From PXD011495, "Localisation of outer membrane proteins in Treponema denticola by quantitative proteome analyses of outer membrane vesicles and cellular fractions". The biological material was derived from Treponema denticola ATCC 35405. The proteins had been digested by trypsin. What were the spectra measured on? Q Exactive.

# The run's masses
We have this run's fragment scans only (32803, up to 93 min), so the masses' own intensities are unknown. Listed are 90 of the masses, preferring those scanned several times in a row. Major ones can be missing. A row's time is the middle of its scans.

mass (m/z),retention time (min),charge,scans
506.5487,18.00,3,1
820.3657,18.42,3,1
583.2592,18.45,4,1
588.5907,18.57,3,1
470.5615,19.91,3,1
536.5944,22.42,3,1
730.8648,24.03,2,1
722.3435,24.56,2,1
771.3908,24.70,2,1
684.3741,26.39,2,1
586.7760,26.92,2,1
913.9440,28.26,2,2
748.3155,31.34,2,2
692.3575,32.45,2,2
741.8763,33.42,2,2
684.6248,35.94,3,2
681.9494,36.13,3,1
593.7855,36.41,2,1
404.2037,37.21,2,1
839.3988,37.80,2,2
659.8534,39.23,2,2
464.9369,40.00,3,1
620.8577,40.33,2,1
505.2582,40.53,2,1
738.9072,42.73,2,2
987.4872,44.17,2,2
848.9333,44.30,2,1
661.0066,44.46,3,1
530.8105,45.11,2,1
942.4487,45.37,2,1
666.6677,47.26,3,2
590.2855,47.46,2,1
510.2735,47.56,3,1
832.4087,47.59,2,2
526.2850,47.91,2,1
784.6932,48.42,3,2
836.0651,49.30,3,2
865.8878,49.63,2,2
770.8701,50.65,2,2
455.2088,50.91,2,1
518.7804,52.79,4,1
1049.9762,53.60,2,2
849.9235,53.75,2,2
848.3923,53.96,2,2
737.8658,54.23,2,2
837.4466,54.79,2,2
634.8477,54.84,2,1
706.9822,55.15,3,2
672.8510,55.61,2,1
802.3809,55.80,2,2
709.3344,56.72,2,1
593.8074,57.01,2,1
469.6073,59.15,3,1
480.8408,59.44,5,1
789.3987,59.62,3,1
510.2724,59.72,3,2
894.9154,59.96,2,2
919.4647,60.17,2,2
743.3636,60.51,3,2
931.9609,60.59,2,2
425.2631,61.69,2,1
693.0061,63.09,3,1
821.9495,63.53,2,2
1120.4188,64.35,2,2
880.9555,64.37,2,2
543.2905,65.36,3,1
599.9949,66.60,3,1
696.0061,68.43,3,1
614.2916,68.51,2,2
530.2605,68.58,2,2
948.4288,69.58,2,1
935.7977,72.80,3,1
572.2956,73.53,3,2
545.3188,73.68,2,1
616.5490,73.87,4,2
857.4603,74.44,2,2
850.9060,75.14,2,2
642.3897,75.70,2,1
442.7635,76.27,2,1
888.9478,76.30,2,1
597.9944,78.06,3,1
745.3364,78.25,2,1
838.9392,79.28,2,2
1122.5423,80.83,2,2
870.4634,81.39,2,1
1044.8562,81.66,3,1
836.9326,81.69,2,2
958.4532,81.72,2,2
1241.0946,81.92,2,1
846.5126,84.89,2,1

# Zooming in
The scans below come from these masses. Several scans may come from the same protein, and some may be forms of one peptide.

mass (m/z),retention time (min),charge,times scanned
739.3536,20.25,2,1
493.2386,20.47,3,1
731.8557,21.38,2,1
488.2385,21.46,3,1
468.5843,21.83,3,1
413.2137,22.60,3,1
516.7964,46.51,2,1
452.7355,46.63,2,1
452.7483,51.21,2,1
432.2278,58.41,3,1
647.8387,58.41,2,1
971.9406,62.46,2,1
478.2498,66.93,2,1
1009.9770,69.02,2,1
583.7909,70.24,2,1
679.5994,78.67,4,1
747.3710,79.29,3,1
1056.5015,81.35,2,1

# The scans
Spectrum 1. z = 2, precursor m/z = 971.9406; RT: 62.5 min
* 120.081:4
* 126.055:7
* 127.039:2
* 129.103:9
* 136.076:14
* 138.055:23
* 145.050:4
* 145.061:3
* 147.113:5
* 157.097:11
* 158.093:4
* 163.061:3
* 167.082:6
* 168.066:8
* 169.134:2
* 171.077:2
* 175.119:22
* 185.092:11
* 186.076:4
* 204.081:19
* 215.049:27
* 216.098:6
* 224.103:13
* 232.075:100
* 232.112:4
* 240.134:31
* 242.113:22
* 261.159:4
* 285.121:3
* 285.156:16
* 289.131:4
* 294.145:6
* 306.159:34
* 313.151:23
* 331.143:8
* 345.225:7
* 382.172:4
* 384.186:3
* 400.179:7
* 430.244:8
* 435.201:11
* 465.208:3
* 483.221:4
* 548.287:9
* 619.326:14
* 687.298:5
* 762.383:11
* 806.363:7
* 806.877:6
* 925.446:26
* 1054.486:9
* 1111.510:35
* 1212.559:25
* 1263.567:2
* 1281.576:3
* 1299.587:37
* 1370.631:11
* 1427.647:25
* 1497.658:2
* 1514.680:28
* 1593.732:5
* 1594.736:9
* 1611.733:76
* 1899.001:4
Assignment: no peptide assigned

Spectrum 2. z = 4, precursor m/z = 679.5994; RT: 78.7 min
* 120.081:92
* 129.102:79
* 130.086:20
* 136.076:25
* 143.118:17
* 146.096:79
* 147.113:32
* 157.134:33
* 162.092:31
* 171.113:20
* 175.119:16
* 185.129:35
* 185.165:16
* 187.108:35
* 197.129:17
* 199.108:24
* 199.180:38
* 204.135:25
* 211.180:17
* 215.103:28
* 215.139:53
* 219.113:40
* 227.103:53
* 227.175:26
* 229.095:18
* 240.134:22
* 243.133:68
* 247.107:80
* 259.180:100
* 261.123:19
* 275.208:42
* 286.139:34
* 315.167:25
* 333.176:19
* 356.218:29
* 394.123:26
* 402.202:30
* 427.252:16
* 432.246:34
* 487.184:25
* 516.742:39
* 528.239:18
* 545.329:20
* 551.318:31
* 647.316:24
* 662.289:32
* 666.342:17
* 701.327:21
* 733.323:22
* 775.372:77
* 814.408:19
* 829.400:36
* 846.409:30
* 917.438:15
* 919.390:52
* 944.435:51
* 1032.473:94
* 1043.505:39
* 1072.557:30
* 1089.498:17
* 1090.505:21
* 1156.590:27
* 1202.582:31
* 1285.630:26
Assignment: IGFREGDAADVAILELVDYDFEKK picked at isotope +2
Match probability: 0.99
Fragment assignments:
* 120.081:92 (imm(F))
* 129.102:79 (y1-H2O)
* 130.086:20 (y1-NH3)
* 136.076:25 (imm(Y))
* 143.118:17 (a2)
* 146.096:79 (?)
* 147.113:32 (y1)
* 157.134:33 (?)
* 162.092:31 (?)
* 171.113:20 (b2)
* 175.119:16 (?)
* 185.129:35 (?)
* 185.165:16 (?)
* 187.108:35 (?)
* 197.129:17 (?)
* 199.108:24 (?)
* 199.180:38 (?)
* 204.135:25 (?)
* 211.180:17 (?)
* 215.103:28 (?)
* 215.139:53 (?)
* 219.113:40 (?)
* 227.103:53 (?)
* 227.175:26 (?)
* 229.095:18 (?)
* 240.134:22 (?)
* 243.133:68 (?)
* 247.107:80 (?)
* 259.180:100 (?)
* 261.123:19 (?)
* 275.208:42 (y2)
* 286.139:34 (int ADV)
* 315.167:25 (?)
* 333.176:19 (?)
* 356.218:29 (int ILE)
* 394.123:26 (int DYD)
* 402.202:30 (?)
* 427.252:16 (int AILE)
* 432.246:34 (?)
* 487.184:25 (?)
* 516.742:39 (b10^2)
* 528.239:18 (?)
* 545.329:20 (?)
* 551.318:31 (y4)
* 647.316:24 (?)
* 662.289:32 (?)
* 666.342:17 (y5)
* 701.327:21 (?)
* 733.323:22 (?)
* 775.372:77 (b7)
* 814.408:19 (?)
* 829.400:36 (y6)
* 846.409:30 (b8)
* 917.438:15 (b9)
* 919.390:52 (?)
* 944.435:51 (y7)
* 1032.473:94 (b10)
* 1043.505:39 (y8)
* 1072.557:30 (?)
* 1089.498:17 (?)
* 1090.505:21 (?)
* 1156.590:27 (y9)
* 1202.582:31 (b12)
* 1285.630:26 (y10)

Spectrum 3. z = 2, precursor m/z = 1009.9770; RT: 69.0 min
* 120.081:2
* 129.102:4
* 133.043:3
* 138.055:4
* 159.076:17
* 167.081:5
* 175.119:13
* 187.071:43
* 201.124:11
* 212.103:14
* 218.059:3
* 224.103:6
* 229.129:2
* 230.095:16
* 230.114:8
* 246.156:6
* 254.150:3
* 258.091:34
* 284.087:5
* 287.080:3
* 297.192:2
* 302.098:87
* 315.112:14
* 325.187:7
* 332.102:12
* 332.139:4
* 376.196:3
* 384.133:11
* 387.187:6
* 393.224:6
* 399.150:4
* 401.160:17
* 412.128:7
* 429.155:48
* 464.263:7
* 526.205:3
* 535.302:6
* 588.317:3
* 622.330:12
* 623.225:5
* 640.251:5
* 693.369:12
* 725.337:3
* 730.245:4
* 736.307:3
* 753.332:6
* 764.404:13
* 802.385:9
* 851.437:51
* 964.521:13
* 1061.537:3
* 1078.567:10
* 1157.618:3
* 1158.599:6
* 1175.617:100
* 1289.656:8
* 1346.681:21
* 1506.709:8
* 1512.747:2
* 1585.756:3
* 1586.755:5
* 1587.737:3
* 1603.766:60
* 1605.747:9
Assignment: no confident match

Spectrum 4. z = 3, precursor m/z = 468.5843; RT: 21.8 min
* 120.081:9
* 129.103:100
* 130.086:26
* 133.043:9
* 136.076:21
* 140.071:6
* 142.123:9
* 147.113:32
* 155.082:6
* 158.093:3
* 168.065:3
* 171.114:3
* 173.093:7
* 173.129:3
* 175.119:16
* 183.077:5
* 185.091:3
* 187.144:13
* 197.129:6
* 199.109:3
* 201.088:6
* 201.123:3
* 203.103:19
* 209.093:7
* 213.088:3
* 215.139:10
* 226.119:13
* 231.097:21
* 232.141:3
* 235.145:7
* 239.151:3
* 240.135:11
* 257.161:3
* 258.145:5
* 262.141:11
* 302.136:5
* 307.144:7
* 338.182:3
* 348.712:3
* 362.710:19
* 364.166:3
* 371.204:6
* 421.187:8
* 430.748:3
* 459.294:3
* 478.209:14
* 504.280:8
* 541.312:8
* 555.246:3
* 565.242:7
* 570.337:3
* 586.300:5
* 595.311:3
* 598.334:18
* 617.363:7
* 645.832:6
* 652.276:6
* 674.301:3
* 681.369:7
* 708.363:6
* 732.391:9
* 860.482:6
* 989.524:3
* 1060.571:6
Assignment: ITEAEKDINKDK
Match probability: 0.99
Fragment assignments:
* 120.081:9 (?)
* 129.103:100 (y1-H2O)
* 130.086:26 (y1-NH3)
* 133.043:9 (?)
* 136.076:21 (?)
* 140.071:6 (?)
* 142.123:9 (?)
* 147.113:32 (y1)
* 155.082:6 (?)
* 158.093:3 (?)
* 168.065:3 (?)
* 171.114:3 (?)
* 173.093:7 (?)
* 173.129:3 (?)
* 175.119:16 (?)
* 183.077:5 (?)
* 185.091:3 (?)
* 187.144:13 (a2)
* 197.129:6 (b2-H2O)
* 199.109:3 (?)
* 201.088:6 (?)
* 201.123:3 (?)
* 203.103:19 (?)
* 209.093:7 (?)
* 213.088:3 (?)
* 215.139:10 (b2)
* 226.119:13 (?)
* 231.097:21 (?)
* 232.141:3 (?)
* 235.145:7 (?)
* 239.151:3 (?)
* 240.135:11 (?)
* 257.161:3 (?)
* 258.145:5 (?)
* 262.141:11 (y2)
* 302.136:5 (int TEA)
* 307.144:7 (?)
* 338.182:3 (?)
* 348.712:3 (?)
* 362.710:19 (?)
* 364.166:3 (?)
* 371.204:6 (?)
* 421.187:8 (?)
* 430.748:3 (y7^2)
* 459.294:3 (?)
* 478.209:14 (?)
* 504.280:8 (y4)
* 541.312:8 (?)
* 555.246:3 (?)
* 565.242:7 (?)
* 570.337:3 (?)
* 586.300:5 (y10-H2O^2)
* 595.311:3 (y10^2)
* 598.334:18 (?)
* 617.363:7 (y5)
* 645.832:6 (y11^2)
* 652.276:6 (?)
* 674.301:3 (?)
* 681.369:7 (?)
* 708.363:6 (?)
* 732.391:9 (y6)
* 860.482:6 (y7)
* 989.524:3 (y8)
* 1060.571:6 (y9)

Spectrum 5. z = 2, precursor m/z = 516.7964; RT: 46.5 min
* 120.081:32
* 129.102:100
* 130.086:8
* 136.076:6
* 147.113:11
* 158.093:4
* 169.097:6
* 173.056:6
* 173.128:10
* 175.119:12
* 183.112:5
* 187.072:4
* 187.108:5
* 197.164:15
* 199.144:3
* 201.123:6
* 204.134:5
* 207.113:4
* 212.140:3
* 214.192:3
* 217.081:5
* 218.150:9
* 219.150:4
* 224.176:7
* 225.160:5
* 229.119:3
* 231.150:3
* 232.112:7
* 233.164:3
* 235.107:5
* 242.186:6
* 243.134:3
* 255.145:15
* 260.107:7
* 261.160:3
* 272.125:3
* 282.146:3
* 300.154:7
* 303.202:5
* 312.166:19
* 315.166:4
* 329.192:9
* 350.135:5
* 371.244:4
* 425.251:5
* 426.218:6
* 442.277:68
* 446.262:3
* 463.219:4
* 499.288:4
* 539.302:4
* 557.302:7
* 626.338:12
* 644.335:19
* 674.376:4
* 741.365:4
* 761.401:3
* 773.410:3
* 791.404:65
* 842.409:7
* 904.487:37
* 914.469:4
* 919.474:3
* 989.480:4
Assignment: KLFSDIGPR
Match probability: 0.99
Fragment assignments:
* 120.081:32 (imm(F))
* 129.102:100 (?)
* 130.086:8 (?)
* 136.076:6 (?)
* 147.113:11 (?)
* 158.093:4 (y1-NH3)
* 169.097:6 (?)
* 173.056:6 (?)
* 173.128:10 (?)
* 175.119:12 (y1)
* 183.112:5 (?)
* 187.072:4 (?)
* 187.108:5 (?)
* 197.164:15 (?)
* 199.144:3 (?)
* 201.123:6 (int DI-CO)
* 204.134:5 (?)
* 207.113:4 (int FS-CO)
* 212.140:3 (?)
* 214.192:3 (a2)
* 217.081:5 (?)
* 218.150:9 (?)
* 219.150:4 (?)
* 224.176:7 (b2-H2O)
* 225.160:5 (b2-NH3)
* 229.119:3 (int DI)
* 231.150:3 (?)
* 232.112:7 (?)
* 233.164:3 (int LF-CO)
* 235.107:5 (int FS)
* 242.186:6 (b2)
* 243.134:3 (?)
* 255.145:15 (y2-NH3)
* 260.107:7 (?)
* 261.160:3 (int LF)
* 272.125:3 (?)
* 282.146:3 (?)
* 300.154:7 (?)
* 303.202:5 (?)
* 312.166:19 (y3-NH3)
* 315.166:4 (?)
* 329.192:9 (y3)
* 350.135:5 (int FSD)
* 371.244:4 (b3-H2O)
* 425.251:5 (y4-NH3)
* 426.218:6 (?)
* 442.277:68 (y4)
* 446.262:3 (?)
* 463.219:4 (int LFSD)
* 499.288:4 (?)
* 539.302:4 (?)
* 557.302:7 (y5)
* 626.338:12 (?)
* 644.335:19 (y6)
* 674.376:4 (?)
* 741.365:4 (?)
* 761.401:3 (?)
* 773.410:3 (?)
* 791.404:65 (y7)
* 842.409:7 (?)
* 904.487:37 (y8)
* 914.469:4 (?)
* 919.474:3 (?)
* 989.480:4 (?)

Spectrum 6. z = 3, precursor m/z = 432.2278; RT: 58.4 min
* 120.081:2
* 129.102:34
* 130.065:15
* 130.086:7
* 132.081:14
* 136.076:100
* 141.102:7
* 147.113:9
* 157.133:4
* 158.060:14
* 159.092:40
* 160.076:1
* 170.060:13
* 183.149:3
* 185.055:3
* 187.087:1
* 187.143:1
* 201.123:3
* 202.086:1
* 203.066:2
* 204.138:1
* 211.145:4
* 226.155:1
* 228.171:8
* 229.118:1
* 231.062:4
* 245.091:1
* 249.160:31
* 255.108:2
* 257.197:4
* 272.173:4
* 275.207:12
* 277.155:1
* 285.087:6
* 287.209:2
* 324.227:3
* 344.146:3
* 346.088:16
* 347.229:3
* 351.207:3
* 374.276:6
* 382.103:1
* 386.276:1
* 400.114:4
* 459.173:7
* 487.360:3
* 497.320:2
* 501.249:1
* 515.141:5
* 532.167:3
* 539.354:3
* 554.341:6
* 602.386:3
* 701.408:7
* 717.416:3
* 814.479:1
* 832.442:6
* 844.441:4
Assignment: YIWDDDIVKK
Match probability: 0.99
Fragment assignments:
* 120.081:2 (?)
* 129.102:34 (y1-H2O)
* 130.065:15 (?)
* 130.086:7 (y1-NH3)
* 132.081:14 (?)
* 136.076:100 (imm(Y))
* 141.102:7 (?)
* 147.113:9 (y1)
* 157.133:4 (?)
* 158.060:14 (?)
* 159.092:40 (imm(W))
* 160.076:1 (?)
* 170.060:13 (?)
* 183.149:3 (?)
* 185.055:3 (?)
* 187.087:1 (?)
* 187.143:1 (?)
* 201.123:3 (int DI-CO)
* 202.086:1 (?)
* 203.066:2 (int DD-CO)
* 204.138:1 (?)
* 211.145:4 (?)
* 226.155:1 (?)
* 228.171:8 (int VK)
* 229.118:1 (int DI)
* 231.062:4 (int DD)
* 245.091:1 (?)
* 249.160:31 (a2)
* 255.108:2 (?)
* 257.197:4 (y2-H2O)
* 272.173:4 (?)
* 275.207:12 (y2)
* 277.155:1 (b2)
* 285.087:6 (?)
* 287.209:2 (?)
* 324.227:3 (?)
* 344.146:3 (int DDI)
* 346.088:16 (int DDD)
* 347.229:3 (?)
* 351.207:3 (?)
* 374.276:6 (y3)
* 382.103:1 (?)
* 386.276:1 (?)
* 400.114:4 (?)
* 459.173:7 (int DDDI)
* 487.360:3 (y4)
* 497.320:2 (?)
* 501.249:1 (y8-NH3^2)
* 515.141:5 (?)
* 532.167:3 (int WDDD)
* 539.354:3 (?)
* 554.341:6 (?)
* 602.386:3 (y5)
* 701.408:7 (?)
* 717.416:3 (y6)
* 814.479:1 (?)
* 832.442:6 (y7)
* 844.441:4 (?)
Apparently also in the isolation window: KSPLLVGGGTIFGPKPR, charge 4, m/z 431.76; its peaks: y2 at 272.173; y4 at 497.320; b5 at 539.354; y5 at 554.341; y6 at 701.408

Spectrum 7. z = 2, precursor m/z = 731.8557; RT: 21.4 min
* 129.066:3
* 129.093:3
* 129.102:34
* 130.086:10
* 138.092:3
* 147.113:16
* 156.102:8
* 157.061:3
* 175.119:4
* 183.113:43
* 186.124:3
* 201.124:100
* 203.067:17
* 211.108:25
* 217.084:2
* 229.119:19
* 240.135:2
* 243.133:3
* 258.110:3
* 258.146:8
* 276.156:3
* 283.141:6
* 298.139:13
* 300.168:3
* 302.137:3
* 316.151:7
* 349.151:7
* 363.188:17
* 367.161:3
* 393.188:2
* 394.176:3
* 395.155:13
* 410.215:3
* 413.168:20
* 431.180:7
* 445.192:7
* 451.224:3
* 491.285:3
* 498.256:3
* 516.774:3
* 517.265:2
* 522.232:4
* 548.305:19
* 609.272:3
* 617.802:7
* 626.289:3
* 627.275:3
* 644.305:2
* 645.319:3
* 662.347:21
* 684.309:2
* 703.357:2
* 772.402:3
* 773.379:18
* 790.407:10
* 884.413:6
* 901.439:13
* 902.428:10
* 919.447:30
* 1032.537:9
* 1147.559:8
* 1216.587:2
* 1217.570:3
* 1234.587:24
Assignment: EVSDIEQNGKSEK
Match probability: 0.99
Fragment assignments:
* 129.066:3 (?)
* 129.093:3 (?)
* 129.102:34 (y1-H2O)
* 130.086:10 (y1-NH3)
* 138.092:3 (?)
* 147.113:16 (y1)
* 156.102:8 (?)
* 157.061:3 (?)
* 175.119:4 (?)
* 183.113:43 (?)
* 186.124:3 (int GK)
* 201.124:100 (a2)
* 203.067:17 (int SD)
* 211.108:25 (b2-H2O)
* 217.084:2 (int SE)
* 229.119:19 (b2)
* 240.135:2 (?)
* 243.133:3 (int IE)
* 258.110:3 (int EQ)
* 258.146:8 (y2-H2O)
* 276.156:3 (y2)
* 283.141:6 (?)
* 298.139:13 (b3-H2O)
* 300.168:3 (int NGK)
* 302.137:3 (int VSD)
* 316.151:7 (b3)
* 349.151:7 (?)
* 363.188:17 (y3)
* 367.161:3 (?)
* 393.188:2 (?)
* 394.176:3 (?)
* 395.155:13 (?)
* 410.215:3 (?)
* 413.168:20 (b4-H2O)
* 431.180:7 (b4)
* 445.192:7 (int SDIE)
* 451.224:3 (y8-H2O^2)
* 491.285:3 (y4)
* 498.256:3 (?)
* 516.774:3 (y9^2)
* 517.265:2 (?)
* 522.232:4 (?)
* 548.305:19 (y5)
* 609.272:3 (?)
* 617.802:7 (y11^2)
* 626.289:3 (?)
* 627.275:3 (?)
* 644.305:2 (?)
* 645.319:3 (y6-NH3)
* 662.347:21 (y6)
* 684.309:2 (?)
* 703.357:2 (?)
* 772.402:3 (y7-H2O)
* 773.379:18 (y7-NH3)
* 790.407:10 (y7)
* 884.413:6 (?)
* 901.439:13 (y8-H2O)
* 902.428:10 (y8-NH3)
* 919.447:30 (y8)
* 1032.537:9 (y9)
* 1147.559:8 (y10)
* 1216.587:2 (y11-H2O)
* 1217.570:3 (y11-NH3)
* 1234.587:24 (y11)

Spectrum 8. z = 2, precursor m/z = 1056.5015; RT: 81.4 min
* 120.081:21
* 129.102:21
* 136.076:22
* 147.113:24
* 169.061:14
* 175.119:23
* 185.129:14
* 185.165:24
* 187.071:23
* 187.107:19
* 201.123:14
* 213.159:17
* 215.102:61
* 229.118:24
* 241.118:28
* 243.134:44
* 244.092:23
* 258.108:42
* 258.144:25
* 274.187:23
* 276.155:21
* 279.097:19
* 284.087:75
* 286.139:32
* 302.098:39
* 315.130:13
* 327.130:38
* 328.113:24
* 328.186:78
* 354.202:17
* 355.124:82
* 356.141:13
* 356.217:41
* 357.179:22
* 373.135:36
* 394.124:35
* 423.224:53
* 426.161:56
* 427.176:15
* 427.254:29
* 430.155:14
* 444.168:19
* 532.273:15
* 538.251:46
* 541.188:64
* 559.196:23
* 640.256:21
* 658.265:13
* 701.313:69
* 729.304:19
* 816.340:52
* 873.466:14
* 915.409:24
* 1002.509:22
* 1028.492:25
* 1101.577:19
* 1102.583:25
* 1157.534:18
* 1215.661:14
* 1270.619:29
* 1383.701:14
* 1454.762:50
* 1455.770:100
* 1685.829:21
Assignment: EGDAADVAILELVDYDFEK
Match probability: 0.99
Fragment assignments:
* 120.081:21 (imm(F))
* 129.102:21 (y1-H2O)
* 136.076:22 (imm(Y))
* 147.113:24 (y1)
* 169.061:14 (b2-H2O)
* 175.119:23 (?)
* 185.129:14 (int AI)
* 185.165:24 (int LV-CO)
* 187.071:23 (b2)
* 187.107:19 (int DV-CO)
* 201.123:14 (?)
* 213.159:17 (int LV)
* 215.102:61 (int DV)
* 229.118:24 (?)
* 241.118:28 (?)
* 243.134:44 (int LE)
* 244.092:23 (int GDA)
* 258.108:42 (int DAA)
* 258.144:25 (y2-H2O)
* 274.187:23 (?)
* 276.155:21 (y2)
* 279.097:19 (int DY)
* 284.087:75 (b3-H2O)
* 286.139:32 (int ADV)
* 302.098:39 (b3)
* 315.130:13 (int GDAA)
* 327.130:38 (?)
* 328.113:24 (?)
* 328.186:78 (int LVD)
* 354.202:17 (?)
* 355.124:82 (b4-H2O)
* 356.141:13 (?)
* 356.217:41 (int ILE)
* 357.179:22 (int AADV)
* 373.135:36 (b4)
* 394.124:35 (int DYD)
* 423.224:53 (y3)
* 426.161:56 (b5-H2O)
* 427.176:15 (?)
* 427.254:29 (int AILE)
* 430.155:14 (?)
* 444.168:19 (b5)
* 532.273:15 (?)
* 538.251:46 (y4)
* 541.188:64 (b6-H2O)
* 559.196:23 (b6)
* 640.256:21 (b7-H2O)
* 658.265:13 (b7)
* 701.313:69 (y5)
* 729.304:19 (b8)
* 816.340:52 (y6)
* 873.466:14 (?)
* 915.409:24 (y7)
* 1002.509:22 (?)
* 1028.492:25 (y8)
* 1101.577:19 (?)
* 1102.583:25 (?)
* 1157.534:18 (y9)
* 1215.661:14 (?)
* 1270.619:29 (y10)
* 1383.701:14 (y11)
* 1454.762:50 (?)
* 1455.770:100 (?)
* 1685.829:21 (?)

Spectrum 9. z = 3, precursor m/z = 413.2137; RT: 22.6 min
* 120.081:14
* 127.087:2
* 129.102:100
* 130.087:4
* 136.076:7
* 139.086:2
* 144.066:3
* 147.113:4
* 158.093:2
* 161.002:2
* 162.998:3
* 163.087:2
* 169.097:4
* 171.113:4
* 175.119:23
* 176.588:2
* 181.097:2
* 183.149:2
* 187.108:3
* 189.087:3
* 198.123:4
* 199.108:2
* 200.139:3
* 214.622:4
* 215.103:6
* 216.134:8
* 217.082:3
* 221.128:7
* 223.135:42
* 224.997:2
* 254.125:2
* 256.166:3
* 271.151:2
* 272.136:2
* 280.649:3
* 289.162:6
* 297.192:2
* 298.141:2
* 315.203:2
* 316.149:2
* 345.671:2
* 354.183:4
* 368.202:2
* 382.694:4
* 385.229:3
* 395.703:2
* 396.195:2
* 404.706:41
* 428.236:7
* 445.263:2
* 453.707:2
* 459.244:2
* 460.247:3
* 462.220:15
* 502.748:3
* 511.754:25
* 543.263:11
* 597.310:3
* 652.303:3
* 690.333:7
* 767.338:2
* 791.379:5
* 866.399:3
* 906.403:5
Assignment: SKVDTFN[Deamidated]NRR
Match probability: 0.99
Fragment assignments:
* 120.081:14 (imm(F))
* 127.087:2 (?)
* 129.102:100 (?)
* 130.087:4 (?)
* 136.076:7 (?)
* 139.086:2 (?)
* 144.066:3 (?)
* 147.113:4 (?)
* 158.093:2 (y1-NH3)
* 161.002:2 (?)
* 162.998:3 (?)
* 163.087:2 (?)
* 169.097:4 (?)
* 171.113:4 (?)
* 175.119:23 (y1)
* 176.588:2 (?)
* 181.097:2 (?)
* 183.149:2 (?)
* 187.108:3 (int VD-CO)
* 189.087:3 (int DT-CO)
* 198.123:4 (b2-H2O)
* 199.108:2 (b2-NH3)
* 200.139:3 (?)
* 214.622:4 (y3-NH3^2)
* 215.103:6 (int VD)
* 216.134:8 (b2)
* 217.082:3 (int DT)
* 221.128:7 (?)
* 223.135:42 (y3^2)
* 224.997:2 (?)
* 254.125:2 (?)
* 256.166:3 (?)
* 271.151:2 (int NR)
* 272.136:2 (y4-NH3^2)
* 280.649:3 (y4^2)
* 289.162:6 (?)
* 297.192:2 (b3-H2O)
* 298.141:2 (int VDT-H2O)
* 315.203:2 (b3)
* 316.149:2 (int VDT)
* 345.671:2 (y5-NH3^2)
* 354.183:4 (y5^2)
* 368.202:2 (?)
* 382.694:4 (?)
* 385.229:3 (?)
* 395.703:2 (y6-H2O^2)
* 396.195:2 (y6-NH3^2)
* 404.706:41 (y6^2)
* 428.236:7 (y3-NH3)
* 445.263:2 (y3)
* 453.707:2 (y7-NH3^2)
* 459.244:2 (?)
* 460.247:3 (?)
* 462.220:15 (y7^2)
* 502.748:3 (y8-H2O^2)
* 511.754:25 (y8^2)
* 543.263:11 (y4-NH3)
* 597.310:3 (?)
* 652.303:3 (?)
* 690.333:7 (y5-NH3)
* 767.338:2 (?)
* 791.379:5 (y6-NH3)
* 866.399:3 (?)
* 906.403:5 (y7-NH3)

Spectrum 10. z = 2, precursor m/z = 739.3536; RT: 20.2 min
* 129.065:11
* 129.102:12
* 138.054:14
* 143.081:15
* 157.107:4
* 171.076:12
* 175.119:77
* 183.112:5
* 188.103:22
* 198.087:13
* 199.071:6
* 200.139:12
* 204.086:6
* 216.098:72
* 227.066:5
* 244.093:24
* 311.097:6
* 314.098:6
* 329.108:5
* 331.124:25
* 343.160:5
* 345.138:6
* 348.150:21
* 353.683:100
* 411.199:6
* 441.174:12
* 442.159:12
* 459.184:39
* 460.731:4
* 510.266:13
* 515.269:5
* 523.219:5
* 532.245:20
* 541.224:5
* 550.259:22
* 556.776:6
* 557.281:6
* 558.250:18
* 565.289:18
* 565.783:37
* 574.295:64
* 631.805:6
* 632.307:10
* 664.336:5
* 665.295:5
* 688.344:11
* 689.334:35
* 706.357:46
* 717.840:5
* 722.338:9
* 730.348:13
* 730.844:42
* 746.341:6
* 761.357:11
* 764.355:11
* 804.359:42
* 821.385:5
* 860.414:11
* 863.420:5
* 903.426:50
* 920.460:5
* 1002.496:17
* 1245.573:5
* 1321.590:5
Assignment: NTDQVVDSSSNRR
Match probability: 0.99
Fragment assignments:
* 129.065:11 (?)
* 129.102:12 (?)
* 138.054:14 (?)
* 143.081:15 (?)
* 157.107:4 (y1-H2O)
* 171.076:12 (?)
* 175.119:77 (y1)
* 183.112:5 (?)
* 188.103:22 (a2)
* 198.087:13 (b2-H2O)
* 199.071:6 (b2-NH3)
* 200.139:12 (?)
* 204.086:6 (?)
* 216.098:72 (b2)
* 227.066:5 (?)
* 244.093:24 (int DQ)
* 311.097:6 (?)
* 314.098:6 (b3-NH3)
* 329.108:5 (?)
* 331.124:25 (b3)
* 343.160:5 (int DQV)
* 345.138:6 (int TDQ)
* 348.150:21 (?)
* 353.683:100 (y6^2)
* 411.199:6 (y7^2)
* 441.174:12 (b4-H2O)
* 442.159:12 (b4-NH3)
* 459.184:39 (b4)
* 460.731:4 (y8^2)
* 510.266:13 (y9^2)
* 515.269:5 (y4-NH3)
* 523.219:5 (?)
* 532.245:20 (?)
* 541.224:5 (b5-NH3)
* 550.259:22 (?)
* 556.776:6 (?)
* 557.281:6 (?)
* 558.250:18 (b5)
* 565.289:18 (y10-H2O^2)
* 565.783:37 (y10-NH3^2)
* 574.295:64 (y10^2)
* 631.805:6 (y11^2)
* 632.307:10 (?)
* 664.336:5 (?)
* 665.295:5 (?)
* 688.344:11 (y6-H2O)
* 689.334:35 (y6-NH3)
* 706.357:46 (y6)
* 717.840:5 (?)
* 722.338:9 (?)
* 730.348:13 (p-H2O^2)
* 730.844:42 (p-NH3^2)
* 746.341:6 (?)
* 761.357:11 (?)
* 764.355:11 (?)
* 804.359:42 (y7-NH3)
* 821.385:5 (y7)
* 860.414:11 (?)
* 863.420:5 (?)
* 903.426:50 (y8-NH3)
* 920.460:5 (y8)
* 1002.496:17 (y9-NH3)
* 1245.573:5 (y11-NH3)
* 1321.590:5 (?)

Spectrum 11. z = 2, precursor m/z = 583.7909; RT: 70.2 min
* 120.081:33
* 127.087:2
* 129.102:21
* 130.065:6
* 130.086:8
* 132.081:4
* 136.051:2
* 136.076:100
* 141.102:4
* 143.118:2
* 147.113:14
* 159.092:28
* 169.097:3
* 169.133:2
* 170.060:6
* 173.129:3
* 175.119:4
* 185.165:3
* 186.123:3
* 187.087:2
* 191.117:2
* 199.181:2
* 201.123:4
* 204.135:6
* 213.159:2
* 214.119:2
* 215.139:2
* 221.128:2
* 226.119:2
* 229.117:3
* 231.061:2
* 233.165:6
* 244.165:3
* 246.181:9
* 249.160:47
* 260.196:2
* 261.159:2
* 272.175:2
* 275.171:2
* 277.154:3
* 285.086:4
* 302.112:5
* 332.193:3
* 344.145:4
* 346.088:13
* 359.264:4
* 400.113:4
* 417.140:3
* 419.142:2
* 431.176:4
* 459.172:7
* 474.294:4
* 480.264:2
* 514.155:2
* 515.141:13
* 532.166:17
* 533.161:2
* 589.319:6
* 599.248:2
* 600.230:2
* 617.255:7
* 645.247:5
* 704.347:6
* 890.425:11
Compared with scan 6, the neutral mass is about 128.09 Da lighter. Recurring here: that scan's b2 and y1. Moved by the same mass: that scan's y3 to 246.181 (y2 here), y4 to 359.264 (y3 here), y5 to 474.294 (y4 here), y6 to 589.319 (y5 here), y7 to 704.347 (y6 here).
Assignment: YIWDDDIVK
Match probability: 0.99
Fragment assignments:
* 120.081:33 (?)
* 127.087:2 (?)
* 129.102:21 (y1-H2O)
* 130.065:6 (?)
* 130.086:8 (y1-NH3)
* 132.081:4 (?)
* 136.051:2 (?)
* 136.076:100 (imm(Y))
* 141.102:4 (?)
* 143.118:2 (?)
* 147.113:14 (y1)
* 159.092:28 (imm(W))
* 169.097:3 (?)
* 169.133:2 (?)
* 170.060:6 (?)
* 173.129:3 (?)
* 175.119:4 (?)
* 185.165:3 (int IV-CO)
* 186.123:3 (?)
* 187.087:2 (?)
* 191.117:2 (?)
* 199.181:2 (?)
* 201.123:4 (int DI-CO)
* 204.135:6 (?)
* 213.159:2 (int IV)
* 214.119:2 (?)
* 215.139:2 (?)
* 221.128:2 (?)
* 226.119:2 (?)
* 229.117:3 (int DI)
* 231.061:2 (int DD)
* 233.165:6 (?)
* 244.165:3 (?)
* 246.181:9 (y2)
* 249.160:47 (a2)
* 260.196:2 (?)
* 261.159:2 (?)
* 272.175:2 (?)
* 275.171:2 (?)
* 277.154:3 (b2)
* 285.086:4 (?)
* 302.112:5 (int WD)
* 332.193:3 (?)
* 344.145:4 (int DDI)
* 346.088:13 (int DDD)
* 359.264:4 (y3)
* 400.113:4 (?)
* 417.140:3 (int WDD)
* 419.142:2 (?)
* 431.176:4 (?)
* 459.172:7 (int DDDI)
* 474.294:4 (y4)
* 480.264:2 (?)
* 514.155:2 (?)
* 515.141:13 (?)
* 532.166:17 (int WDDD)
* 533.161:2 (?)
* 589.319:6 (y5)
* 599.248:2 (?)
* 600.230:2 (?)
* 617.255:7 (?)
* 645.247:5 (?)
* 704.347:6 (y6)
* 890.425:11 (y7)

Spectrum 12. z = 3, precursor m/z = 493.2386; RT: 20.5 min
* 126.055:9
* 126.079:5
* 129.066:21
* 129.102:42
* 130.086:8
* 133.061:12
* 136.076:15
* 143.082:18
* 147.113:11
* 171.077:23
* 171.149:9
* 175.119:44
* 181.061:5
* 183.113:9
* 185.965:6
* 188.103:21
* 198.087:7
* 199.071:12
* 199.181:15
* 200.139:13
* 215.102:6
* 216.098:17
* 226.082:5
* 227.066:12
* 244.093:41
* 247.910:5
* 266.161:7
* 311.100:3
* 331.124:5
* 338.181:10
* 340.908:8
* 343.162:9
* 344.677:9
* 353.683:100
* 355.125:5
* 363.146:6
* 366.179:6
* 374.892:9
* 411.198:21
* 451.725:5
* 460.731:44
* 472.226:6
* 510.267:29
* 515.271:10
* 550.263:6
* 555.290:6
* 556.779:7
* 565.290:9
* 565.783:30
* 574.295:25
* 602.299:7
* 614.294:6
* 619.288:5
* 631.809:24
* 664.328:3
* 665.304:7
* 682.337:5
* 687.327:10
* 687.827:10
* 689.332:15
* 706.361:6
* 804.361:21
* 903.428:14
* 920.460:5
Same neutral mass as scan 10, at another charge and at about the same time. The peaks in common include that scan's y6, y6^2, y7^2, y8, y8^2, y9^2, y10^2 and y11^2.
Assignment: NTDQVVDSSSNRR
Match probability: 0.99
Fragment assignments:
* 126.055:9 (?)
* 126.079:5 (?)
* 129.066:21 (?)
* 129.102:42 (?)
* 130.086:8 (?)
* 133.061:12 (?)
* 136.076:15 (?)
* 143.082:18 (?)
* 147.113:11 (?)
* 171.077:23 (?)
* 171.149:9 (?)
* 175.119:44 (y1)
* 181.061:5 (?)
* 183.113:9 (?)
* 185.965:6 (?)
* 188.103:21 (a2)
* 198.087:7 (b2-H2O)
* 199.071:12 (b2-NH3)
* 199.181:15 (?)
* 200.139:13 (?)
* 215.102:6 (int VD)
* 216.098:17 (b2)
* 226.082:5 (?)
* 227.066:12 (?)
* 244.093:41 (int DQ)
* 247.910:5 (?)
* 266.161:7 (?)
* 311.100:3 (?)
* 331.124:5 (b3)
* 338.181:10 (?)
* 340.908:8 (?)
* 343.162:9 (int DQV)
* 344.677:9 (y6-H2O^2)
* 353.683:100 (y6^2)
* 355.125:5 (?)
* 363.146:6 (?)
* 366.179:6 (?)
* 374.892:9 (?)
* 411.198:21 (y7^2)
* 451.725:5 (y8-H2O^2)
* 460.731:44 (y8^2)
* 472.226:6 (?)
* 510.267:29 (y9^2)
* 515.271:10 (y4-NH3)
* 550.263:6 (?)
* 555.290:6 (?)
* 556.779:7 (?)
* 565.290:9 (y10-H2O^2)
* 565.783:30 (y10-NH3^2)
* 574.295:25 (y10^2)
* 602.299:7 (y5-NH3)
* 614.294:6 (?)
* 619.288:5 (?)
* 631.809:24 (y11^2)
* 664.328:3 (?)
* 665.304:7 (?)
* 682.337:5 (y12^2)
* 687.327:10 (?)
* 687.827:10 (?)
* 689.332:15 (y6-NH3)
* 706.361:6 (y6)
* 804.361:21 (y7-NH3)
* 903.428:14 (y8-NH3)
* 920.460:5 (y8)

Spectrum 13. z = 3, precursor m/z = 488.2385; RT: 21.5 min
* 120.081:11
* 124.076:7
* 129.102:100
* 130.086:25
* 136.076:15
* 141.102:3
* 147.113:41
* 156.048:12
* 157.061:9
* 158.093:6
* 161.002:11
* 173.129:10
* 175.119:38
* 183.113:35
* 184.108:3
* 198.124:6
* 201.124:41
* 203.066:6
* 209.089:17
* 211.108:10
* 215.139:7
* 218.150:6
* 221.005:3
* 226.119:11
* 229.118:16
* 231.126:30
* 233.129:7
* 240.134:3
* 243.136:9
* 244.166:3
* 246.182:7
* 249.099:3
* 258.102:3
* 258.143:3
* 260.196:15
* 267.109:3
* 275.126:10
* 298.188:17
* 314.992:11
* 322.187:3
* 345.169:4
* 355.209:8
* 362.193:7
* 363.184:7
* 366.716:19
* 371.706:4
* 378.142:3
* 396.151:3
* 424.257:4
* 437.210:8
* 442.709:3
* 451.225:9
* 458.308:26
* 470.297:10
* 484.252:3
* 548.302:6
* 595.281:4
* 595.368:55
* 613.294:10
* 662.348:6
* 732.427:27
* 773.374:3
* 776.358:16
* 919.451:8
The same neutral mass as scan 7, in a different charge state and at about the same time. Recurring here: that scan's b2, y1, y3, y5, y6 and y8.
Assignment: EVSDIEQNGKSEK
Match probability: 0.99
Fragment assignments:
* 120.081:11 (?)
* 124.076:7 (?)
* 129.102:100 (y1-H2O)
* 130.086:25 (y1-NH3)
* 136.076:15 (?)
* 141.102:3 (?)
* 147.113:41 (y1)
* 156.048:12 (?)
* 157.061:9 (?)
* 158.093:6 (?)
* 161.002:11 (?)
* 173.129:10 (?)
* 175.119:38 (?)
* 183.113:35 (?)
* 184.108:3 (?)
* 198.124:6 (?)
* 201.124:41 (a2)
* 203.066:6 (?)
* 209.089:17 (?)
* 211.108:10 (b2-H2O)
* 215.139:7 (?)
* 218.150:6 (?)
* 221.005:3 (?)
* 226.119:11 (?)
* 229.118:16 (b2)
* 231.126:30 (?)
* 233.129:7 (?)
* 240.134:3 (?)
* 243.136:9 (?)
* 244.166:3 (?)
* 246.182:7 (?)
* 249.099:3 (?)
* 258.102:3 (?)
* 258.143:3 (y2-H2O)
* 260.196:15 (?)
* 267.109:3 (?)
* 275.126:10 (?)
* 298.188:17 (?)
* 314.992:11 (?)
* 322.187:3 (?)
* 345.169:4 (?)
* 355.209:8 (?)
* 362.193:7 (?)
* 363.184:7 (y3)
* 366.716:19 (?)
* 371.706:4 (?)
* 378.142:3 (?)
* 396.151:3 (?)
* 424.257:4 (?)
* 437.210:8 (?)
* 442.709:3 (?)
* 451.225:9 (y8-H2O^2)
* 458.308:26 (?)
* 470.297:10 (?)
* 484.252:3 (?)
* 548.302:6 (y5)
* 595.281:4 (?)
* 595.368:55 (?)
* 613.294:10 (?)
* 662.348:6 (y6)
* 732.427:27 (?)
* 773.374:3 (y7-NH3)
* 776.358:16 (?)
* 919.451:8 (y8)

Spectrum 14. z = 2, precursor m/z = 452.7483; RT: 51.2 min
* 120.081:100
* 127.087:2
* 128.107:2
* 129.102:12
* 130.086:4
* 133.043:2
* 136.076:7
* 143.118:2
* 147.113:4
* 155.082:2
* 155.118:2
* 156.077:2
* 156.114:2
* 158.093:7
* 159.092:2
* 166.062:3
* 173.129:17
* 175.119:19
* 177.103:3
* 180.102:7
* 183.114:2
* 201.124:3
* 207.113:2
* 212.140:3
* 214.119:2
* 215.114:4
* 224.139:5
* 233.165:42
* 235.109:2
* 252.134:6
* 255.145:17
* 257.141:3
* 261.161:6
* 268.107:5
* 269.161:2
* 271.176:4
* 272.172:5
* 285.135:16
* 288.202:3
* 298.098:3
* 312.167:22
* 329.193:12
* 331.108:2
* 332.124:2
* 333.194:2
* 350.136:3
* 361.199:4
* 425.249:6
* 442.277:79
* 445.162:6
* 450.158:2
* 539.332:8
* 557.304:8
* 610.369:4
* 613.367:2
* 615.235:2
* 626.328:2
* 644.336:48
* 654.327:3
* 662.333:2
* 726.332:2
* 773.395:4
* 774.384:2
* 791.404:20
Relative to scan 5, this peptide measures about 128.10 Da lighter. The peaks in common include that scan's y1, y3, y4, y5, y6 and y7.
Assignment: LFSDIGPR
Match probability: 0.99
Fragment assignments:
* 120.081:100 (imm(F))
* 127.087:2 (int GP-CO)
* 128.107:2 (?)
* 129.102:12 (?)
* 130.086:4 (?)
* 133.043:2 (?)
* 136.076:7 (?)
* 143.118:2 (?)
* 147.113:4 (?)
* 155.082:2 (int GP)
* 155.118:2 (?)
* 156.077:2 (?)
* 156.114:2 (?)
* 158.093:7 (y1-NH3)
* 159.092:2 (?)
* 166.062:3 (?)
* 173.129:17 (?)
* 175.119:19 (y1)
* 177.103:3 (?)
* 180.102:7 (?)
* 183.114:2 (?)
* 201.124:3 (?)
* 207.113:2 (int FS-CO)
* 212.140:3 (?)
* 214.119:2 (?)
* 215.114:4 (?)
* 224.139:5 (?)
* 233.165:42 (a2)
* 235.109:2 (int FS)
* 252.134:6 (?)
* 255.145:17 (y2-NH3)
* 257.141:3 (?)
* 261.161:6 (b2)
* 268.107:5 (?)
* 269.161:2 (?)
* 271.176:4 (?)
* 272.172:5 (y2)
* 285.135:16 (?)
* 288.202:3 (?)
* 298.098:3 (?)
* 312.167:22 (y3-NH3)
* 329.193:12 (y3)
* 331.108:2 (?)
* 332.124:2 (int FSD-H2O)
* 333.194:2 (?)
* 350.136:3 (int FSD)
* 361.199:4 (?)
* 425.249:6 (y4-NH3)
* 442.277:79 (y4)
* 445.162:6 (?)
* 450.158:2 (?)
* 539.332:8 (?)
* 557.304:8 (y5)
* 610.369:4 (?)
* 613.367:2 (?)
* 615.235:2 (?)
* 626.328:2 (y6-H2O)
* 644.336:48 (y6)
* 654.327:3 (?)
* 662.333:2 (?)
* 726.332:2 (?)
* 773.395:4 (y7-H2O)
* 774.384:2 (y7-NH3)
* 791.404:20 (y7)

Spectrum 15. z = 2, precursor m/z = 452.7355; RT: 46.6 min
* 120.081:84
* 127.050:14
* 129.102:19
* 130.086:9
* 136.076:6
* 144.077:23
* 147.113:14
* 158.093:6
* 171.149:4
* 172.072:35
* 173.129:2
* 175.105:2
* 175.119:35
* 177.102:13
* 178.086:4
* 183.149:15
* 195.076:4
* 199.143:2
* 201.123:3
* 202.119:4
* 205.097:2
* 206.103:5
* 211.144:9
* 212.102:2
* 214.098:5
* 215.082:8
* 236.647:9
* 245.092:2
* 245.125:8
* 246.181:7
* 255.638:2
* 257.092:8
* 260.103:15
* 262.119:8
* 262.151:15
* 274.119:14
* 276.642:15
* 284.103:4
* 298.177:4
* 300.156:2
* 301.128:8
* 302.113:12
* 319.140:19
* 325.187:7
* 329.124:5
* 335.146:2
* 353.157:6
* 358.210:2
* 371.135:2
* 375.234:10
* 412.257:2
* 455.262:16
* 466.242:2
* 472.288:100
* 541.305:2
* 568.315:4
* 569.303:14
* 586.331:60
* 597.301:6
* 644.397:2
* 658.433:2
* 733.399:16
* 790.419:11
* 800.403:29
Assignment: NGFNPLSR
Match probability: 0.99
Fragment assignments:
* 120.081:84 (imm(F))
* 127.050:14 (?)
* 129.102:19 (?)
* 130.086:9 (?)
* 136.076:6 (?)
* 144.077:23 (a2)
* 147.113:14 (?)
* 158.093:6 (y1-NH3)
* 171.149:4 (?)
* 172.072:35 (b2)
* 173.129:2 (int LS-CO)
* 175.105:2 (?)
* 175.119:35 (y1)
* 177.102:13 (int GF-CO)
* 178.086:4 (?)
* 183.149:15 (int PL-CO)
* 195.076:4 (?)
* 199.143:2 (?)
* 201.123:3 (int LS)
* 202.119:4 (?)
* 205.097:2 (int GF)
* 206.103:5 (?)
* 211.144:9 (int PL)
* 212.102:2 (int NP)
* 214.098:5 (?)
* 215.082:8 (?)
* 236.647:9 (y4^2)
* 245.092:2 (?)
* 245.125:8 (y2-NH3)
* 246.181:7 (?)
* 255.638:2 (?)
* 257.092:8 (?)
* 260.103:15 (?)
* 262.119:8 (int FN)
* 262.151:15 (y2)
* 274.119:14 (?)
* 276.642:15 (?)
* 284.103:4 (?)
* 298.177:4 (int PLS)
* 300.156:2 (?)
* 301.128:8 (b3-H2O)
* 302.113:12 (b3-NH3)
* 319.140:19 (b3)
* 325.187:7 (int NPL)
* 329.124:5 (?)
* 335.146:2 (?)
* 353.157:6 (?)
* 358.210:2 (y3-NH3)
* 371.135:2 (?)
* 375.234:10 (y3)
* 412.257:2 (?)
* 455.262:16 (y4-NH3)
* 466.242:2 (?)
* 472.288:100 (y4)
* 541.305:2 (?)
* 568.315:4 (y5-H2O)
* 569.303:14 (y5-NH3)
* 586.331:60 (y5)
* 597.301:6 (?)
* 644.397:2 (?)
* 658.433:2 (?)
* 733.399:16 (y6)
* 790.419:11 (y7)
* 800.403:29 (?)

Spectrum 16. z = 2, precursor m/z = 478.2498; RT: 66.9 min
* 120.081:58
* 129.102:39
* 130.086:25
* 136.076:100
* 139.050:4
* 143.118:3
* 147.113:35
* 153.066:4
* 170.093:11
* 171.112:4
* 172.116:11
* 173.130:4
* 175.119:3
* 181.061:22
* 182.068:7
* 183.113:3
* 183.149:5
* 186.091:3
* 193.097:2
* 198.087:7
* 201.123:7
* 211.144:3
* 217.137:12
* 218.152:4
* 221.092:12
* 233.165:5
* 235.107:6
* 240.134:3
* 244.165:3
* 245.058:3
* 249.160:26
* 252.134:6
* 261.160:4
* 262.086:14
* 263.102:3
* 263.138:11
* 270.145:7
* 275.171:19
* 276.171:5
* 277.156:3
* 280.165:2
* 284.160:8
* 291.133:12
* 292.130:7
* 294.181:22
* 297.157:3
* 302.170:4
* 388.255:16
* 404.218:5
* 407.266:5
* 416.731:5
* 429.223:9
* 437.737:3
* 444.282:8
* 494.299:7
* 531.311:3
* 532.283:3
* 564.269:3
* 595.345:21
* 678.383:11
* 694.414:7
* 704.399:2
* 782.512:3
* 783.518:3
Assignment: NM[Oxidation]VTSLFK
Match probability: 0.99
Fragment assignments:
* 120.081:58 (imm(F))
* 129.102:39 (y1-H2O)
* 130.086:25 (y1-NH3)
* 136.076:100 (?)
* 139.050:4 (?)
* 143.118:3 (?)
* 147.113:35 (y1)
* 153.066:4 (?)
* 170.093:11 (?)
* 171.112:4 (?)
* 172.116:11 (?)
* 173.130:4 (?)
* 175.119:3 (?)
* 181.061:22 (?)
* 182.068:7 (?)
* 183.113:3 (?)
* 183.149:5 (?)
* 186.091:3 (?)
* 193.097:2 (?)
* 198.087:7 (b2-CH4SO)
* 201.123:7 (?)
* 211.144:3 (?)
* 217.137:12 (?)
* 218.152:4 (?)
* 221.092:12 (?)
* 233.165:5 (?)
* 235.107:6 (?)
* 240.134:3 (?)
* 244.165:3 (?)
* 245.058:3 (b2-NH3)
* 249.160:26 (?)
* 252.134:6 (?)
* 261.160:4 (?)
* 262.086:14 (b2)
* 263.102:3 (?)
* 263.138:11 (?)
* 270.145:7 (?)
* 275.171:19 (?)
* 276.171:5 (y2-H2O)
* 277.156:3 (y2-NH3)
* 280.165:2 (?)
* 284.160:8 (int TSL-H2O)
* 291.133:12 (?)
* 292.130:7 (?)
* 294.181:22 (y2)
* 297.157:3 (b3-CH4SO)
* 302.170:4 (int TSL)
* 388.255:16 (?)
* 404.218:5 (?)
* 407.266:5 (y3)
* 416.731:5 (?)
* 429.223:9 (?)
* 437.737:3 (?)
* 444.282:8 (?)
* 494.299:7 (y4)
* 531.311:3 (?)
* 532.283:3 (?)
* 564.269:3 (?)
* 595.345:21 (y5)
* 678.383:11 (?)
* 694.414:7 (y6)
* 704.399:2 (?)
* 782.512:3 (?)
* 783.518:3 (?)

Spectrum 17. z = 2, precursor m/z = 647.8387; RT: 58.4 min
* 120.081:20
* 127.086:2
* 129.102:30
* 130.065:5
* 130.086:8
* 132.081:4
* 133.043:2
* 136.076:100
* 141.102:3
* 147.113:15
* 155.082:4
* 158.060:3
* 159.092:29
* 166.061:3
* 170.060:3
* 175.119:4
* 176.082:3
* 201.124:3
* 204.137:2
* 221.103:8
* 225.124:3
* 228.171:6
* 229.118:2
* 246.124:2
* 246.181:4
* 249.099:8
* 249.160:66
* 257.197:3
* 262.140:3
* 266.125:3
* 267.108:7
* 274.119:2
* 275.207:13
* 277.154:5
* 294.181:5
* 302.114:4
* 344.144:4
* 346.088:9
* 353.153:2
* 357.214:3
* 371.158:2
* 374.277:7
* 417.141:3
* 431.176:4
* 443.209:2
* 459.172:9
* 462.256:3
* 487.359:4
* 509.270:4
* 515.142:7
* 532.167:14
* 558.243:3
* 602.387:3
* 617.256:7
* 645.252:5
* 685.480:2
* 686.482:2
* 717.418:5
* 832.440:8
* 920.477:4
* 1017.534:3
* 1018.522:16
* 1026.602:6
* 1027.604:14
Same neutral mass as scan 6, in a different charge state and at about the same time. Recurring here: scan 6's b2, y1, y2, y3, y4, y5, y6 and y7.
Assignment: YIWDDDIVKK
Match probability: 0.99
Fragment assignments:
* 120.081:20 (?)
* 127.086:2 (?)
* 129.102:30 (y1-H2O)
* 130.065:5 (?)
* 130.086:8 (y1-NH3)
* 132.081:4 (?)
* 133.043:2 (?)
* 136.076:100 (imm(Y))
* 141.102:3 (?)
* 147.113:15 (y1)
* 155.082:4 (?)
* 158.060:3 (?)
* 159.092:29 (imm(W))
* 166.061:3 (?)
* 170.060:3 (?)
* 175.119:4 (?)
* 176.082:3 (?)
* 201.124:3 (int DI-CO)
* 204.137:2 (?)
* 221.103:8 (?)
* 225.124:3 (?)
* 228.171:6 (int VK)
* 229.118:2 (int DI)
* 246.124:2 (?)
* 246.181:4 (?)
* 249.099:8 (?)
* 249.160:66 (a2)
* 257.197:3 (y2-H2O)
* 262.140:3 (?)
* 266.125:3 (?)
* 267.108:7 (?)
* 274.119:2 (int WD-CO)
* 275.207:13 (y2)
* 277.154:5 (b2)
* 294.181:5 (?)
* 302.114:4 (int WD)
* 344.144:4 (int DDI)
* 346.088:9 (int DDD)
* 353.153:2 (?)
* 357.214:3 (?)
* 371.158:2 (?)
* 374.277:7 (y3)
* 417.141:3 (int WDD)
* 431.176:4 (?)
* 443.209:2 (?)
* 459.172:9 (int DDDI)
* 462.256:3 (?)
* 487.359:4 (y4)
* 509.270:4 (?)
* 515.142:7 (?)
* 532.167:14 (int WDDD)
* 558.243:3 (?)
* 602.387:3 (y5)
* 617.256:7 (?)
* 645.252:5 (?)
* 685.480:2 (?)
* 686.482:2 (?)
* 717.418:5 (y6)
* 832.440:8 (y7)
* 920.477:4 (?)
* 1017.534:3 (?)
* 1018.522:16 (y8)
* 1026.602:6 (?)
* 1027.604:14 (?)

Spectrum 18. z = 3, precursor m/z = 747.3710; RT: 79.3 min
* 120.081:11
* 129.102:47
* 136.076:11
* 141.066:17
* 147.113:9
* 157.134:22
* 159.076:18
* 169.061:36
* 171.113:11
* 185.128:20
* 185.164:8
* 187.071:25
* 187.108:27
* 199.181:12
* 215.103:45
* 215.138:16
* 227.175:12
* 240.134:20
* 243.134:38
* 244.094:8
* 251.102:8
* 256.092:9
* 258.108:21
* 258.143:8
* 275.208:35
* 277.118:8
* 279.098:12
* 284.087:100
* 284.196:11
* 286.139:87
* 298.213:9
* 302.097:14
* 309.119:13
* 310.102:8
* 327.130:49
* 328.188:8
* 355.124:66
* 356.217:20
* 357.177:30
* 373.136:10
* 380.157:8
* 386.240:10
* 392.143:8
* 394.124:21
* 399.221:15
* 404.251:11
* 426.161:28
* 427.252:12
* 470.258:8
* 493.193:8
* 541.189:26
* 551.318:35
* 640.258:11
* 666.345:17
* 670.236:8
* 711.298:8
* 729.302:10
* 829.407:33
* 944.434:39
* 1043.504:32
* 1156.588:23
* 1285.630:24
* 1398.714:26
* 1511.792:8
Relative to scan 8, the neutral mass is about 128.10 Da heavier. The peaks in common include that scan's b2, b3, b4, b8 and y1. Moved by the same mass: scan 8's y2 to 404.251 (y3 here), y3 to 551.318 (y4 here), y4 to 666.345 (y5 here), y5 to 829.407 (y6 here), y6 to 944.434 (y7 here).
Assignment: EGDAADVAILELVDYDFEKK
Match probability: 0.99
Fragment assignments:
* 120.081:11 (imm(F))
* 129.102:47 (y1-H2O)
* 136.076:11 (imm(Y))
* 141.066:17 (?)
* 147.113:9 (y1)
* 157.134:22 (int AI-CO)
* 159.076:18 (a2)
* 169.061:36 (b2-H2O)
* 171.113:11 (int VA)
* 185.128:20 (int AI)
* 185.164:8 (?)
* 187.071:25 (b2)
* 187.108:27 (int DV-CO)
* 199.181:12 (int IL-CO)
* 215.103:45 (int DV)
* 215.138:16 (int LE-CO)
* 227.175:12 (int IL)
* 240.134:20 (int EK-H2O)
* 243.134:38 (int LE)
* 244.094:8 (int GDA)
* 251.102:8 (int DY-CO)
* 256.092:9 (?)
* 258.108:21 (int DAA)
* 258.143:8 (int EK)
* 275.208:35 (y2)
* 277.118:8 (int FE)
* 279.098:12 (int DY)
* 284.087:100 (b3-H2O)
* 284.196:11 (int VAI)
* 286.139:87 (int ADV)
* 298.213:9 (int AIL)
* 302.097:14 (b3)
* 309.119:13 (?)
* 310.102:8 (?)
* 327.130:49 (?)
* 328.188:8 (int LVD)
* 355.124:66 (b4-H2O)
* 356.217:20 (int ILE)
* 357.177:30 (int AADV)
* 373.136:10 (b4)
* 380.157:8 (?)
* 386.240:10 (y3-H2O)
* 392.143:8 (int DFE)
* 394.124:21 (int DYD)
* 399.221:15 (int DVAI)
* 404.251:11 (y3)
* 426.161:28 (b5-H2O)
* 427.252:12 (int AILE)
* 470.258:8 (?)
* 493.193:8 (int VDYD)
* 541.189:26 (b6-H2O)
* 551.318:35 (y4)
* 640.258:11 (b7-H2O)
* 666.345:17 (y5)
* 670.236:8 (?)
* 711.298:8 (b8-H2O)
* 729.302:10 (b8)
* 829.407:33 (y6)
* 944.434:39 (y7)
* 1043.504:32 (y8)
* 1156.588:23 (y9)
* 1285.630:24 (y10)
* 1398.714:26 (y11)
* 1511.792:8 (y12)

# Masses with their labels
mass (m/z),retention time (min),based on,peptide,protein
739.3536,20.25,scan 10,NTDQVVDSSSNRR,rplQ
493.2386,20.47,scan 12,NTDQVVDSSSNRR,rplQ
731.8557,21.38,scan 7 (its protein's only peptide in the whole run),EVSDIEQNGKSEK,M23/M37 peptidase domain protein (Q73KM8) (rests on one peptide)
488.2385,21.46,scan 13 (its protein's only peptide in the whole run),EVSDIEQNGKSEK,M23/M37 peptidase domain protein (Q73KM8) (rests on one peptide)
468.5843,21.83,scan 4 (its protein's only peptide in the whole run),ITEAEKDINKDK,Lipoprotein (Q73QM3) (rests on one peptide)
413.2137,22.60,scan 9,SKVDTFN[Deamidated]NRR,rplQ
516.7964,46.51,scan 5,KLFSDIGPR,rplQ
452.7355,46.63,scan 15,NGFNPLSR,rplQ
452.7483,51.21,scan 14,LFSDIGPR,rplQ
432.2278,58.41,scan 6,YIWDDDIVKK,rplQ
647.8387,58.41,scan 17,YIWDDDIVKK,rplQ
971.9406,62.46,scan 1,unlabelled,-
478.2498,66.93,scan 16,NM[Oxidation]VTSLFK,rplQ
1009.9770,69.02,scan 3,unlabelled,-
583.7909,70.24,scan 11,YIWDDDIVK,rplQ
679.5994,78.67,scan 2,IGFREGDAADVAILELVDYDFEKK picked at isotope +2,rplQ
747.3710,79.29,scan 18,EGDAADVAILELVDYDFEKK,rplQ
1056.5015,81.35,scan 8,EGDAADVAILELVDYDFEK,rplQ

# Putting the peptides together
- Scans 2, 5, 6, 8, 9, 10, 11, 12, 14, 15, 16, 17 and 18: 11 peptides of Large ribosomal subunit protein bL17 (rplQ, Q73PK7). These scans cover residues 5-12, 23-30, 55-64, 69-86, 100-123 and 160-172 of its 179 residues.